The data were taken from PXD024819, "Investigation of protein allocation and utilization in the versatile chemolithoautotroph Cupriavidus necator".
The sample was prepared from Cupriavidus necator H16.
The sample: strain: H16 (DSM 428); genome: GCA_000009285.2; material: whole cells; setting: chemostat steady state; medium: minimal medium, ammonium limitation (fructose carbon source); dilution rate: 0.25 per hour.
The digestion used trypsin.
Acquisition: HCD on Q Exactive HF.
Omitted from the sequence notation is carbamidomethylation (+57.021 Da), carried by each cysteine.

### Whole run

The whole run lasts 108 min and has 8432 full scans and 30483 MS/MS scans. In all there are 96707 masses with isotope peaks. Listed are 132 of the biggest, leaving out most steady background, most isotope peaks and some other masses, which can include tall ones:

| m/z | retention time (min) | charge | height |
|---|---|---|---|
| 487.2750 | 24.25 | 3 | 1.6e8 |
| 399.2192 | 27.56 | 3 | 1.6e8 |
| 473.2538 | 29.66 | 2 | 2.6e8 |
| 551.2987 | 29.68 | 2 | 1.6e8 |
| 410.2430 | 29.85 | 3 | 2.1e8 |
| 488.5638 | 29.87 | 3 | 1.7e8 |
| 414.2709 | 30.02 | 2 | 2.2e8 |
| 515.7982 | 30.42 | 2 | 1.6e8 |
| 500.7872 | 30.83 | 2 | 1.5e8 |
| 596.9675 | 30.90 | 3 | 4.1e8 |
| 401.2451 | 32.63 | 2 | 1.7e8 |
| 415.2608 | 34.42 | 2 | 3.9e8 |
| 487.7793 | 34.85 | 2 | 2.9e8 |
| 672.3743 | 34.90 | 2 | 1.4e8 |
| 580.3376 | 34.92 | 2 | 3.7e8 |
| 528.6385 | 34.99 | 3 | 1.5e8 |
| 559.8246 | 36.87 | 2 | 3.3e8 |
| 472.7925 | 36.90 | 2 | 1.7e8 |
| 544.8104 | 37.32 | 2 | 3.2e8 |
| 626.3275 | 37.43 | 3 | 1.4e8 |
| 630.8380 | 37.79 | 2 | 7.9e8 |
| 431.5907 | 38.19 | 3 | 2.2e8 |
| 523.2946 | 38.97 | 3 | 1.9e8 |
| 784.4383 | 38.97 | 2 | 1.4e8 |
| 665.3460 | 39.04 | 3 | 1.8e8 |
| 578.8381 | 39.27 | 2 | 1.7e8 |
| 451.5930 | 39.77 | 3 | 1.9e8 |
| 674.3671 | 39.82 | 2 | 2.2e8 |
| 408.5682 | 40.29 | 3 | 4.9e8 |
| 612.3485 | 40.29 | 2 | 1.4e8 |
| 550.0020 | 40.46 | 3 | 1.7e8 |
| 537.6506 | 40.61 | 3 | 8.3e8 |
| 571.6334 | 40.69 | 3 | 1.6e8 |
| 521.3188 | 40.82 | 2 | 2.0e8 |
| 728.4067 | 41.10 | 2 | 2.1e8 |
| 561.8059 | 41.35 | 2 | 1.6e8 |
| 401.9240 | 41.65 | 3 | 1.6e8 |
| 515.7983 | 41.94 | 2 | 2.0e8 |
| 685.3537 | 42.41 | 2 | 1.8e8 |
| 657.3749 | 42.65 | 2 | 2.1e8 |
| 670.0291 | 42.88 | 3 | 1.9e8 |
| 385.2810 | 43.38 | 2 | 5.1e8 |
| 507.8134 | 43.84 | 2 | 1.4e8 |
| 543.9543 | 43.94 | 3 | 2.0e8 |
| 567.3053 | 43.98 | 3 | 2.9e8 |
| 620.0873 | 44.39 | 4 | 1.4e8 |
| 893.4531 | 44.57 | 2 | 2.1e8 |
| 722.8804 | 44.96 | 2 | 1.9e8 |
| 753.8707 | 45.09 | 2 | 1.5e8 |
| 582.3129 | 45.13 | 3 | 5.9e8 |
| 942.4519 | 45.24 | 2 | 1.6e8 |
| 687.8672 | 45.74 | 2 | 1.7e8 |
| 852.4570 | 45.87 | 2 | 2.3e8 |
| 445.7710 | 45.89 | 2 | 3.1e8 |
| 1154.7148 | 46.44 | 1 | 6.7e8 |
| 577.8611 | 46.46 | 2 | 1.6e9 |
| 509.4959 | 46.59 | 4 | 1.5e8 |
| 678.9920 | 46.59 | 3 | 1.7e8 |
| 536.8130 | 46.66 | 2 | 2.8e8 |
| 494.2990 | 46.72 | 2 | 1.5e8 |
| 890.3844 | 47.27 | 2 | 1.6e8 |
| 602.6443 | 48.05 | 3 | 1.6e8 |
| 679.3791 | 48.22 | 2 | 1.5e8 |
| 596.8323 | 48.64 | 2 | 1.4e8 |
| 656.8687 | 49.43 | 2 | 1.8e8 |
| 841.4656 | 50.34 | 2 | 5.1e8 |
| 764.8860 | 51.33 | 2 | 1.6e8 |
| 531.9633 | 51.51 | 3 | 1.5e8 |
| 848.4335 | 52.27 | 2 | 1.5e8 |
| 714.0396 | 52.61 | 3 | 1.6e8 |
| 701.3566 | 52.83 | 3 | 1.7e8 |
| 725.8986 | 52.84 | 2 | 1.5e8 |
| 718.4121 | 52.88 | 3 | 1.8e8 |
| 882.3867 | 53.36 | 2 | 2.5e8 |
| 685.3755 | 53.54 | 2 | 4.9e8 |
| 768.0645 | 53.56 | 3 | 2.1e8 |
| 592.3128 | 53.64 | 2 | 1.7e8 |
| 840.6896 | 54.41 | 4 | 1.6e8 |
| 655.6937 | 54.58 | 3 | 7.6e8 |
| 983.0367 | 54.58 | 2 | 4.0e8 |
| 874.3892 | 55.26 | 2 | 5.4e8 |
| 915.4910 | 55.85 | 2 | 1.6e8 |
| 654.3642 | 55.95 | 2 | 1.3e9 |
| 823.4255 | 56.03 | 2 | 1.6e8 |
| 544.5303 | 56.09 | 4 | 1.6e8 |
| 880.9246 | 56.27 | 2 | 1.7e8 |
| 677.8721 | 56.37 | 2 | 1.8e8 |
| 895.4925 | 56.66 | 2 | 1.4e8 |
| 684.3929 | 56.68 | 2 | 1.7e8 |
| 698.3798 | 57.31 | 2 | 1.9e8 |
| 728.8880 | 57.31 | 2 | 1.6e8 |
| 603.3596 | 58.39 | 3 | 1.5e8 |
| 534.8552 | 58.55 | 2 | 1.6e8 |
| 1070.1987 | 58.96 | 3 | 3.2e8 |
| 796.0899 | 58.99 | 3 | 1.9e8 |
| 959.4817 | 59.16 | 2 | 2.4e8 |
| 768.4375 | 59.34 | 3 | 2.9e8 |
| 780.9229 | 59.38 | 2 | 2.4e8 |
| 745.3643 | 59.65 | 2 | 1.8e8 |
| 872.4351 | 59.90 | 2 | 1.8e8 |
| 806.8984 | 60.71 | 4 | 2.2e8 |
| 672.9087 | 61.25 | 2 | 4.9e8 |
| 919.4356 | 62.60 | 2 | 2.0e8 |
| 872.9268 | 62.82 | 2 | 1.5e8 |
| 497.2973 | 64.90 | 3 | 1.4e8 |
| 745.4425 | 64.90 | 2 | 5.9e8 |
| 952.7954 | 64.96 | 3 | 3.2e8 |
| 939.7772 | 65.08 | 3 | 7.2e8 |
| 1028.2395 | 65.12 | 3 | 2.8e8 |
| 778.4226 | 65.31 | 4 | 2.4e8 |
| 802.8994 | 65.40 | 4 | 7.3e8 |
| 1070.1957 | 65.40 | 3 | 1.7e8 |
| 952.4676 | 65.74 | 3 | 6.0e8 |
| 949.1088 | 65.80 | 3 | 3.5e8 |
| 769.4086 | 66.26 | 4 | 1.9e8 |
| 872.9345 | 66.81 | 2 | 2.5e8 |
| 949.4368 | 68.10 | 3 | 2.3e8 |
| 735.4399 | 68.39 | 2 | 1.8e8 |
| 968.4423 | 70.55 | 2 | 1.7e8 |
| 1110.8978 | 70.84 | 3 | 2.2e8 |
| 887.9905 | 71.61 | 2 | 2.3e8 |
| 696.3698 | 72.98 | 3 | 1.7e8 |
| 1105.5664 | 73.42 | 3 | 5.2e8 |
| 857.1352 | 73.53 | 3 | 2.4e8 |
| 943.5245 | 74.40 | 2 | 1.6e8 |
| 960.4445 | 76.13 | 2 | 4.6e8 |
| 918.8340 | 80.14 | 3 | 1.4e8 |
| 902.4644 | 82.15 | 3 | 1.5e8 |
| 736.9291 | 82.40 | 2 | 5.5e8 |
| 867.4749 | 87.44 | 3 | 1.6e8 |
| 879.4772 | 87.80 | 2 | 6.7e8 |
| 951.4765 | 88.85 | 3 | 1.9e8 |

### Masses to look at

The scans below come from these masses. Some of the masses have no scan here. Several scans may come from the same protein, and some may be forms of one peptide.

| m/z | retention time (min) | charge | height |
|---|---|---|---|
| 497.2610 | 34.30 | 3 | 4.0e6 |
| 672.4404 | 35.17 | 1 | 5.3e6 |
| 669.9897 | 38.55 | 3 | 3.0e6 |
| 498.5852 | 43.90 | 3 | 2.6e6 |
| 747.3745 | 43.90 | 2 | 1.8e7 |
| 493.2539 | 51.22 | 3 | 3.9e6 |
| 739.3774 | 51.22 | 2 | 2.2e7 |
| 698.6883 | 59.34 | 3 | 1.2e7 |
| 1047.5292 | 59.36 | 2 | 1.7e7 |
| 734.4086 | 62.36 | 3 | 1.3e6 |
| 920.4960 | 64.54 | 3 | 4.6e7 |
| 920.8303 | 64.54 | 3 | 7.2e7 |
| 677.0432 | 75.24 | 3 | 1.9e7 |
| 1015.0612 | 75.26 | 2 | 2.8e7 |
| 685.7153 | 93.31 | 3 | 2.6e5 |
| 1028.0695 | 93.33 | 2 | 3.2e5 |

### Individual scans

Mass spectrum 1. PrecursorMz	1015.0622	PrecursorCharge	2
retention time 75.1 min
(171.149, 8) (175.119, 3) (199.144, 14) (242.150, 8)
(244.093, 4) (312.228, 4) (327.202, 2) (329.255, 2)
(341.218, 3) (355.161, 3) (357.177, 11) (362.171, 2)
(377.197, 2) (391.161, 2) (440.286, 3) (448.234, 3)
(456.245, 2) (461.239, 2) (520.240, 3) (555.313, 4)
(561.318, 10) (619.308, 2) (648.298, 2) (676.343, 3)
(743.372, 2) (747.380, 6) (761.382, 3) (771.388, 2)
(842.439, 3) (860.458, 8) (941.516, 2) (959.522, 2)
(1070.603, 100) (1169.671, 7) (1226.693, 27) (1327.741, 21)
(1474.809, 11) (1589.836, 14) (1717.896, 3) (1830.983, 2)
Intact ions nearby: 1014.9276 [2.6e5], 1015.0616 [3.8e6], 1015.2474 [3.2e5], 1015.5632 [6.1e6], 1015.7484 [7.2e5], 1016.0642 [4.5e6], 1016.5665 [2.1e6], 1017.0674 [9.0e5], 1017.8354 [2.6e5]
Peak identities: {"y1 +R": 175.12, "y3 +AM": 377.20, "y4 +A": 448.23, "y5 +L": 561.32, "y6 +D": 676.34, "y7 +A": 747.38, "y10 +PLL": 1070.60, "y12 +GV": 1226.69, "y13 +T": 1327.74, "y14 +F": 1474.81, "y15 +D": 1589.84, "y16 +Q": 1717.90, "y17 +L": 1830.98, "b2 +VV": 199.14, "b3 +L": 312.23, "b4 +Q": 440.29, "b5 +D": 555.31, "b8 +FTG": 860.46, "b9 +V": 959.52, "b8-H2O": 842.44, "b9-H2O": 941.52, "a2": 171.15, "int LQ": 242.15, "int QD": 244.09, "int VLQ": 341.22, "int LQD": 357.18, "int QDF": 391.16, "int VLQD": 456.25}
Leading candidate: VVLQDFTGVPLLADLAAMR
Probability: 0.99
Protein: Aconitate hydratase (acnA, Q0K8F1)

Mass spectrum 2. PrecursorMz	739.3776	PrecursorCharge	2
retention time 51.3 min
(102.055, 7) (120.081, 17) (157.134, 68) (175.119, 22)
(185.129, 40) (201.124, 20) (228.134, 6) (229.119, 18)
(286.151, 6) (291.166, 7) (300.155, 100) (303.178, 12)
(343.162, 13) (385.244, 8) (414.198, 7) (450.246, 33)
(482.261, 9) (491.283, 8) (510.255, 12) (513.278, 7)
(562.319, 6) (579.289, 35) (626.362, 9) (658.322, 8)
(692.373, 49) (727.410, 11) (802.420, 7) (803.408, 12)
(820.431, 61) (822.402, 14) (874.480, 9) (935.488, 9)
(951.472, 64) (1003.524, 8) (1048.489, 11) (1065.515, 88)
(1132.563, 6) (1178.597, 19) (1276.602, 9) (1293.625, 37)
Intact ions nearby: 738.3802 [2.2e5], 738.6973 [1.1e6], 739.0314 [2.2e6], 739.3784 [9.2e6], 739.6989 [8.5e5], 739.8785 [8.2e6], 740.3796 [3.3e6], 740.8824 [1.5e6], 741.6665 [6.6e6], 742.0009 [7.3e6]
Peak identities: {"y1 +R": 175.12, "y2 +Q": 303.18, "y3 +F": 450.25, "y4 +E": 579.29, "y5 +L": 692.37, "y6 +Q": 820.43, "y7 +M": 951.47, "y8 +N": 1065.52, "y9 +L": 1178.60, "y10 +D": 1293.63, "b2 +AL": 185.13, "b3 +D": 300.16, "b6 +LNM": 658.32, "y2-NH3": 286.15, "y6-H2O": 802.42, "y6-NH3": 803.41, "y8-NH3": 1048.49, "y10-NH3": 1276.60, "b5-NH3": 510.26, "a2": 157.13, "int LD-CO": 201.12, "int LN": 228.13, "int LD": 229.12, "int DLN": 343.16, "immonium E": 102.06, "immonium F": 120.08}
Leading candidate: ALDLNMQLEFQR
Probability: 0.99
Protein: Aconitate hydratase (acnA, Q0K8F1)

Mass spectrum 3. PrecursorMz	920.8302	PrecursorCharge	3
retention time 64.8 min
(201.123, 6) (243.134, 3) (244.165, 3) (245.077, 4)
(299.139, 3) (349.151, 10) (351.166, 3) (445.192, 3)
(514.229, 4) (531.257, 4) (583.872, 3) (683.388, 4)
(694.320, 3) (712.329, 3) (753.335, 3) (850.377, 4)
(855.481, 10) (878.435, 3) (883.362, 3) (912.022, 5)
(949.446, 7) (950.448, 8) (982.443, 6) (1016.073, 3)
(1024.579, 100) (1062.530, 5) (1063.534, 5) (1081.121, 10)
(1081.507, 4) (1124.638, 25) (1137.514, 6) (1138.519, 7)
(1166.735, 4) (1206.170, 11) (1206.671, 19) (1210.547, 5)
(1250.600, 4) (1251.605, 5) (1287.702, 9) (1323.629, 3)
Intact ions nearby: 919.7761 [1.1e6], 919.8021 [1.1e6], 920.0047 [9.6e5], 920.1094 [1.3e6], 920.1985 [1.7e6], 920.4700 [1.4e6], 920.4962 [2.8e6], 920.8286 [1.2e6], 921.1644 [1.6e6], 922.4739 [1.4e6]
Peak identities: {"y11": 1166.74, "y11++": 583.87, "y16++": 855.48, "y17++ +L": 912.02, "y19++ +PQ": 1024.58, "y20++ +L": 1081.12, "y21++ +S": 1124.64, "y22++ +Y": 1206.17, "y23++ +Y": 1287.70, "b3 +GQY": 349.15, "b6 +YSL": 712.33, "y19-NH3++": 1016.07, "b6-H2O": 694.32, "int SL": 201.12, "int EL": 243.13, "y22++ M+1": 1206.67}
Leading candidate: GQYYSLPQLGEELDVAVGRLPVSIR via the M+1 peak
Probability: 0.90
Protein: Aconitate hydratase (acnA, Q0K8F1)

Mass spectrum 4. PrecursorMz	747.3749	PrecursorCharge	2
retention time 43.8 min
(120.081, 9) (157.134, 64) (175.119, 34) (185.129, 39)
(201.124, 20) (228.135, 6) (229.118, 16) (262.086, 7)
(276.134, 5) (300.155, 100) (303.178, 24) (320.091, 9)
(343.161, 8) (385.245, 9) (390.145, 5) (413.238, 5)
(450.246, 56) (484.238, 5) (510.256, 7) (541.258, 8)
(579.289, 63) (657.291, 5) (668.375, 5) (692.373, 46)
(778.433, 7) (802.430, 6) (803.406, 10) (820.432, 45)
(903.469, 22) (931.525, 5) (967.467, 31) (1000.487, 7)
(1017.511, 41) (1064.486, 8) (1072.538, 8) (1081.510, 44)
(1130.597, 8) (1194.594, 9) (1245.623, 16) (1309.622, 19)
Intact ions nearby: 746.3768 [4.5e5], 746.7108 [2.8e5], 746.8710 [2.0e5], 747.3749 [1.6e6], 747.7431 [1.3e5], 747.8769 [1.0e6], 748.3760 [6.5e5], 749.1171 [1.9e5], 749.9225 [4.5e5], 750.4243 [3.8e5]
Compared with scan 2, this peptide measures about 15.99 Da heavier. The peaks in common include that scan's b2, b3, y1, y2, y3, y4, y5 and y6. Moved by the same mass: that scan's y7 to 967.47, y8 to 1081.51, y9 to 1194.59, y10 to 1309.62.
Peak identities: {"y1 +R": 175.12, "y2 +Q": 303.18, "y3 +F": 450.25, "y4 +E": 579.29, "y5 +L": 692.37, "y6 +Q": 820.43, "y7 +M(ox)": 967.47, "y7++": 484.24, "y8 +N": 1081.51, "y8++": 541.26, "y9 +L": 1194.59, "y10 +D": 1309.62, "b2 +AL": 185.13, "b3 +D": 300.16, "b4 +L": 413.24, "y6-NH3": 803.41, "y7-CH4SO": 903.47, "y8-CH4SO": 1017.51, "y8-NH3": 1064.49, "y9-CH4SO": 1130.60, "y10-CH4SO": 1245.62, "b5-NH3": 510.26, "b6-NH3": 657.29, "a2": 157.13, "a4": 385.25, "int LD-CO": 201.12, "int LN": 228.14, "int LD": 229.12, "int NM(ox)": 262.09, "int FQ": 276.13, "int DLN": 343.16, "int NM(ox)Q": 390.15, "immonium F": 120.08}
Leading candidate: ALDLNM(ox)QLEFQR
Probability: 0.99
Protein: Aconitate hydratase (acnA, Q0K8F1)

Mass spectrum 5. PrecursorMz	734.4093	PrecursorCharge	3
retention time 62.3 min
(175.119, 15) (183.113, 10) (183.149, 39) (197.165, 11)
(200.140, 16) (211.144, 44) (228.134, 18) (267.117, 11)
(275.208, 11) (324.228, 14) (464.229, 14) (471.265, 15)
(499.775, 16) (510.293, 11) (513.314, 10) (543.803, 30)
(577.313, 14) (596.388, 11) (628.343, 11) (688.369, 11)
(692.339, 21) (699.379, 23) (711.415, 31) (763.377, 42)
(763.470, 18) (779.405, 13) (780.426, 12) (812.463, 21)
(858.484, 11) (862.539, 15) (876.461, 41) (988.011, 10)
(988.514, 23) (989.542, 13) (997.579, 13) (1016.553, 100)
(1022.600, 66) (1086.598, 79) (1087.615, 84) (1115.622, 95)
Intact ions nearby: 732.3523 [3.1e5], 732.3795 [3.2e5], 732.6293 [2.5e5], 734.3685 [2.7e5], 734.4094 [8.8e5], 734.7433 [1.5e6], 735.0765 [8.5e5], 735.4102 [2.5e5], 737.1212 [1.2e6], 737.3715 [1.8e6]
Peak identities: {"y1 +R": 175.12, "y4 +AAM(ox)": 464.23, "y5 +L": 577.31, "y6 +D": 692.34, "y7 +A": 763.38, "y8 +L": 876.46, "y9 +L": 989.54, "y10 +P": 1086.60, "y10++": 543.80, "b5": 596.39, "b6 +D": 711.42, "b7 +F": 858.48, "b9 +TG": 1016.55, "b10 +V": 1115.62, "y5-CH4SO": 513.31, "y6-CH4SO": 628.34, "y7-CH4SO": 699.38, "y8-CH4SO": 812.46, "y10-CH4SO": 1022.60, "b8-H2O++": 471.27, "b9-H2O++": 499.78, "int PL-CO": 183.15, "int PL": 211.14, "int PLL": 324.23, "int PLLAD": 510.29}
Leading candidate: RVVLQDFTGVPLLADLAAM(ox)R
Probability: 0.99
Protein: Aconitate hydratase (acnA, Q0K8F1)

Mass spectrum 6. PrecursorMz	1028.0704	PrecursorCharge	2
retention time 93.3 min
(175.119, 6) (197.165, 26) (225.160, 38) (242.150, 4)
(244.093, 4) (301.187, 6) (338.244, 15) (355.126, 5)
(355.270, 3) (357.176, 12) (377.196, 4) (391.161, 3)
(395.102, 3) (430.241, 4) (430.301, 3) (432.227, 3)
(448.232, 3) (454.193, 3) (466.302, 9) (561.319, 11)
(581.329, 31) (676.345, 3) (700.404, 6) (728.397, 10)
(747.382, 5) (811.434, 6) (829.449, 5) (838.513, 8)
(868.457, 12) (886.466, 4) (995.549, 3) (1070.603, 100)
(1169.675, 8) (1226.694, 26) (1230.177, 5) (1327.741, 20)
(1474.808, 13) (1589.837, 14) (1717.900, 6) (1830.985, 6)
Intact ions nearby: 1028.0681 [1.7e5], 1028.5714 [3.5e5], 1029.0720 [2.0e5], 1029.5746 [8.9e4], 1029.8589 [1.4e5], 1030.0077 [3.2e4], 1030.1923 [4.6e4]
Against scan 1, the neutral mass is about 26.02 Da heavier. Recurring here: that scan's y7, y10, y12, y13, y14, y15, y16 and y17. Shifted by that mass: that scan's b2 to 225.16, b3 to 338.24, b4 to 466.30, b5 to 581.33, b8 to 886.47.
Peak identities: {"y1 +R": 175.12, "y3 +AM": 377.20, "y4 +A": 448.23, "y5 +L": 561.32, "y6 +D": 676.35, "y7 +A": 747.38, "y10 +PLL": 1070.60, "y11 +V": 1169.68, "y12 +G": 1226.69, "y13 +T": 1327.74, "y14 +F": 1474.81, "y15 +D": 1589.84, "y16 +Q": 1717.90, "y17 +L": 1830.99, "b2 +(+26)-VV": 225.16, "b3 +L": 338.24, "b4 +Q": 466.30, "b5 +D": 581.33, "b6 +F": 728.40, "b7 +T": 829.45, "b8 +G": 886.47, "b7-H2O": 811.43, "b8-H2O": 868.46, "a2": 197.17, "a6": 700.40, "int LQ": 242.15, "int QD": 244.09, "int LQD": 357.18, "int QDF": 391.16}
Leading candidate: (+26)-VVLQDFTGVPLLADLAAMR
Probability: 0.85
Protein: Aconitate hydratase (acnA, Q0K8F1)

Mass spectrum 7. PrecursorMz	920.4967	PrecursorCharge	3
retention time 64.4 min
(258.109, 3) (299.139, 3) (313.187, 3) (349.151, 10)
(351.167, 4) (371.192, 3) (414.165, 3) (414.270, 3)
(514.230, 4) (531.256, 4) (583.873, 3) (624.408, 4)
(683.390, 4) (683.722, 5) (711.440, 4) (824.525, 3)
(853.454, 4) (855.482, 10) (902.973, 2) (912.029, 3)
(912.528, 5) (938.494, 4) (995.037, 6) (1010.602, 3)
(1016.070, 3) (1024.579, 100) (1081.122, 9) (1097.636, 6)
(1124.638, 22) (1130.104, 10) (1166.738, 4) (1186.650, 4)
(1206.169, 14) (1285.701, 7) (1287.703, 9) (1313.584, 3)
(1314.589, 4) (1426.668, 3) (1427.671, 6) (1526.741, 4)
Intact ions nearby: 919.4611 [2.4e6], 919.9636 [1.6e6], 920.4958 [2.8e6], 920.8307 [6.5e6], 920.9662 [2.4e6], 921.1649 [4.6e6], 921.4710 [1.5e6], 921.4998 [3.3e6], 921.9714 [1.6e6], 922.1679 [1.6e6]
Peak identities: {"y11": 1166.74, "y11++": 583.87, "y16++": 855.48, "y17++ +L": 912.03, "y19++ +PQ": 1024.58, "y20++ +L": 1081.12, "y21++ +S": 1124.64, "y22++ +Y": 1206.17, "y23++ +Y": 1287.70, "b3 +GQY": 349.15, "y19-NH3++": 1016.07, "int YYS": 414.17, "y17++ M+1": 912.53}
Leading candidate: GQYYSLPQLGEELDVAVGRLPVSIR
Probability: 0.90
Protein: Aconitate hydratase (acnA, Q0K8F1)

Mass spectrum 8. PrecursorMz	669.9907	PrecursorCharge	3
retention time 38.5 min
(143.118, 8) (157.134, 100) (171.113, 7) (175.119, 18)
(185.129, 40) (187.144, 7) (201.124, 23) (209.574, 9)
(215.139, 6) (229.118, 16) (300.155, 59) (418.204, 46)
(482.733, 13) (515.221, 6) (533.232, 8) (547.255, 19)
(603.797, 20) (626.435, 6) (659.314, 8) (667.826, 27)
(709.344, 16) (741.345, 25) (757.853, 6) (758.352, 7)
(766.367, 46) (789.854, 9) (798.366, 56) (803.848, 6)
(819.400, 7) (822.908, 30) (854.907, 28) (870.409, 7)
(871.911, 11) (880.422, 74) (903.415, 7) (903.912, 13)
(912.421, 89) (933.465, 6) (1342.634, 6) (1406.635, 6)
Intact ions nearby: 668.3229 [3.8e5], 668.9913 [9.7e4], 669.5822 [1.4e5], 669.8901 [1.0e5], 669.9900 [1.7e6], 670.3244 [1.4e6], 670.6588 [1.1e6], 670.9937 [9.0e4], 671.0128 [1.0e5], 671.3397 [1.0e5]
Compared with scan 4, this peptide measures about 514.22 Da heavier. Recurring here: that scan's b2, b3 and y1. Moved by the same mass, divided by the ion's charge: scan 4's y7++ to 741.35 (y11++ here), y8++ to 798.37 (y12++ here).
Peak identities: {"y1 +R": 175.12, "y3 +NE": 418.20, "y4 +N(deam)": 533.23, "y7++ +FQR": 482.73, "y8++ +E": 547.26, "y9++ +L": 603.80, "y10++ +Q": 667.83, "y11++ +M(ox)": 741.35, "y12++ +N": 798.37, "y13++ +L": 854.91, "y14++ +D": 912.42, "b2 +AL": 185.13, "b3 +D": 300.16, "y4-H2O": 515.22, "y10-NH3++": 659.31, "y11-CH4SO++": 709.34, "y12-CH4SO++": 766.37, "y12-NH3++": 789.85, "y13-CH4SO++": 822.91, "y14-CH4SO++": 880.42, "y14-H2O++": 903.42, "y14-NH3++": 903.91, "a2": 157.13, "int LD-CO": 201.12, "int LD": 229.12}
Leading candidate: ALDLNM(ox)QLEFQRN(deam)NER
Probability: 0.90
Other contenders: ALDLNM(ox)QLEFQRNN(deam)ER (0.05)
Protein: Aconitate hydratase (acnA, Q0K8F1)

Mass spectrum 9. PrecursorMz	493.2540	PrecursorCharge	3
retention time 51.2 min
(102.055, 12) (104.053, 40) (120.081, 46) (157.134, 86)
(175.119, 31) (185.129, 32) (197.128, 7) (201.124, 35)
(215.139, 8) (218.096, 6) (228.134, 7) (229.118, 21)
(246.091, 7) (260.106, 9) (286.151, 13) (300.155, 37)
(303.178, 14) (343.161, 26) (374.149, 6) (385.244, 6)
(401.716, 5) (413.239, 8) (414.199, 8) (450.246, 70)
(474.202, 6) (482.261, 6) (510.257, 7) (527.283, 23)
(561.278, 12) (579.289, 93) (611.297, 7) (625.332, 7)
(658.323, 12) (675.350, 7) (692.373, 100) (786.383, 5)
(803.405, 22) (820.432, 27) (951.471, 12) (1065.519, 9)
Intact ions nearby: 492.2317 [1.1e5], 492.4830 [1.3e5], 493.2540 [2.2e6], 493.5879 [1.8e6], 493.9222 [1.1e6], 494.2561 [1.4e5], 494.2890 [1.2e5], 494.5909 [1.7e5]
The same neutral mass as scan 2, in a different charge state and at about the same time. Shared peaks include that scan's y1, y2, y3, y4, y5, y6, y7 and y8.
Peak identities: {"y1 +R": 175.12, "y2 +Q": 303.18, "y3 +F": 450.25, "y4 +E": 579.29, "y5 +L": 692.37, "y6 +Q": 820.43, "y7 +M": 951.47, "y8 +N": 1065.52, "b2 +AL": 185.13, "b3 +D": 300.16, "b4 +L": 413.24, "b5 +N": 527.28, "b6 +M": 658.32, "b7 +Q": 786.38, "y2-NH3": 286.15, "y4-H2O": 561.28, "y5-NH3": 675.35, "y6-NH3": 803.41, "y6-H2O++": 401.72, "b5-NH3": 510.26, "a2": 157.13, "a4": 385.24, "int LD-CO": 201.12, "int NM-CO": 218.10, "int LN": 228.13, "int LD": 229.12, "int NM": 246.09, "int MQ": 260.11, "int DLN": 343.16, "int NMQ": 374.15, "int DLNM": 474.20, "immonium E": 102.06, "immonium M": 104.05, "immonium F": 120.08}
Leading candidate: ALDLNMQLEFQR
Probability: 0.99
Protein: Aconitate hydratase (acnA, Q0K8F1)

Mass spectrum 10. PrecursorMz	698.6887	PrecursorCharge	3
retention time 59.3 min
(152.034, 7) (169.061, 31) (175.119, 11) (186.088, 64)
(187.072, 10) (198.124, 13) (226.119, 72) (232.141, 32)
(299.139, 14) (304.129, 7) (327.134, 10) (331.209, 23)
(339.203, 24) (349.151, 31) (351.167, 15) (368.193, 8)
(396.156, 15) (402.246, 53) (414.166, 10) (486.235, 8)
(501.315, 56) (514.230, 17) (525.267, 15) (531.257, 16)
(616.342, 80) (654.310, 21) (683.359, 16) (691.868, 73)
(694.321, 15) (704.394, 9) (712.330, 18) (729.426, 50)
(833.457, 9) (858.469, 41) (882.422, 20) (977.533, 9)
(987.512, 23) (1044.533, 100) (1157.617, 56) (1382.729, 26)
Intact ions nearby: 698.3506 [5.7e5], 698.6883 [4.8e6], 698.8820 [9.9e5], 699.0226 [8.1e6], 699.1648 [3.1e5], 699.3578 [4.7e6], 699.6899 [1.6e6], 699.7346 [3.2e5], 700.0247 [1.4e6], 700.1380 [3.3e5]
Relative to scan 7, this peptide measures about 665.42 Da lighter. Shared peaks include that scan's b3. Shifted by that mass, divided by the ion's charge: that scan's y11 to 501.32 (y5 here), y19++ to 691.87 (y13++ here).
Peak identities: {"y1 +R": 175.12, "y2 +G": 232.14, "y3 +V": 331.21, "y4 +A": 402.25, "y5 +V": 501.32, "y6 +D": 616.34, "y7 +L": 729.43, "y8 +E": 858.47, "y9 +E": 987.51, "y10 +G": 1044.53, "y11 +L": 1157.62, "y13 +PQ": 1382.73, "y13++": 691.87, "b2 +GQ": 186.09, "b3 +Y": 349.15, "b6 +YSL": 712.33, "y13-NH3++": 683.36, "b2-NH3": 169.06, "b6-H2O": 694.32, "int GE": 187.07, "int PQ-CO": 198.12, "int PQ": 226.12, "int YY-CO": 299.14, "int YY": 327.13, "int LPQ": 339.20, "int YYS-H2O": 396.16, "int YYS": 414.17, "int PQLGE": 525.27, "int PQLGEE": 654.31}
Leading candidate: GQYYSLPQLGEELDVAVGR
Probability: 0.99
Protein: Aconitate hydratase (acnA, Q0K8F1)

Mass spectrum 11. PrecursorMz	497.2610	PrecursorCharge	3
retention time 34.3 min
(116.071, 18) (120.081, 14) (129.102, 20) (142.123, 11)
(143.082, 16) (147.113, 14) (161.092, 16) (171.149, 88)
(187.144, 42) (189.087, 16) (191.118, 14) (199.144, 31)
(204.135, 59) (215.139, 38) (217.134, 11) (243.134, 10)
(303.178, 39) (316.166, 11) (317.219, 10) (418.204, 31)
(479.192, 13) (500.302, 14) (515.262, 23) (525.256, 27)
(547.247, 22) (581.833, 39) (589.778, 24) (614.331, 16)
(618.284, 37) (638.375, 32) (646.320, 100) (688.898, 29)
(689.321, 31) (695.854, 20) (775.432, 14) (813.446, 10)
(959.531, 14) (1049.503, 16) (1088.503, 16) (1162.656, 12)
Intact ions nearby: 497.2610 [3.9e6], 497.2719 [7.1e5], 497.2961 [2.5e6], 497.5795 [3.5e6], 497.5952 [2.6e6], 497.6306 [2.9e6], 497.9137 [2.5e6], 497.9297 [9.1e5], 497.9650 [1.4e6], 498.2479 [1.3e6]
Peak identities: {"y1 +K": 147.11, "y2 +G": 204.14, "y4 +CD": 479.19, "y9": 1049.50, "y9++": 525.26, "y10++ +E": 589.78, "y11++ +L": 646.32, "y12++ +V": 695.85, "b2 +VV": 199.14, "y1-H2O": 129.10, "a2": 171.15}
Leading candidate: VVLESVLRN(deam)CDGK
Probability: 0.95
Protein: Aconitate hydratase (acnA, Q0K8F1)

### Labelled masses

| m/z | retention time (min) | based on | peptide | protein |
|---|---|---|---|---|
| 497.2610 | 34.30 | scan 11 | VVLESVLRN(deam)CDGK | acnA |
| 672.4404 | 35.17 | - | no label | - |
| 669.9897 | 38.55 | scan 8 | ALDLNM(ox)QLEFQRN(deam)NER (site uncertain) | acnA |
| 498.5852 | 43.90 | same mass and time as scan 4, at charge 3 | ALDLNM(ox)QLEFQR | acnA |
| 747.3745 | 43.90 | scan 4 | ALDLNM(ox)QLEFQR | acnA |
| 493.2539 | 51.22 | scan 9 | ALDLNMQLEFQR | acnA |
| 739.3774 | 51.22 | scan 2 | ALDLNMQLEFQR | acnA |
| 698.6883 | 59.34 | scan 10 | GQYYSLPQLGEELDVAVGR | acnA |
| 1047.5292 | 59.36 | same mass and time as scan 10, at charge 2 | GQYYSLPQLGEELDVAVGR | acnA |
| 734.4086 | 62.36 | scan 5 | RVVLQDFTGVPLLADLAAM(ox)R | acnA |
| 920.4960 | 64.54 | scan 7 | GQYYSLPQLGEELDVAVGRLPVSIR | acnA |
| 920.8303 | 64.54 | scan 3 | GQYYSLPQLGEELDVAVGRLPVSIR via the M+1 peak | acnA |
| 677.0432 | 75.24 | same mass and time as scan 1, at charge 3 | VVLQDFTGVPLLADLAAMR | acnA |
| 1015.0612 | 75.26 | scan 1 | VVLQDFTGVPLLADLAAMR | acnA |
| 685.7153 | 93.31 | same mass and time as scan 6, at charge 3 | (+26)-VVLQDFTGVPLLADLAAMR | acnA |
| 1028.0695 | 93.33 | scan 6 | (+26)-VVLQDFTGVPLLADLAAMR | acnA |

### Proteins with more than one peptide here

- Scans 1, 2, 3, 4, 5, 6, 7, 8, 9, 10 and 11: 7 peptides of Aconitate hydratase (acnA, Q0K8F1). These scans cover residues 20-57, 86-105 and 142-157 of its 901 residues.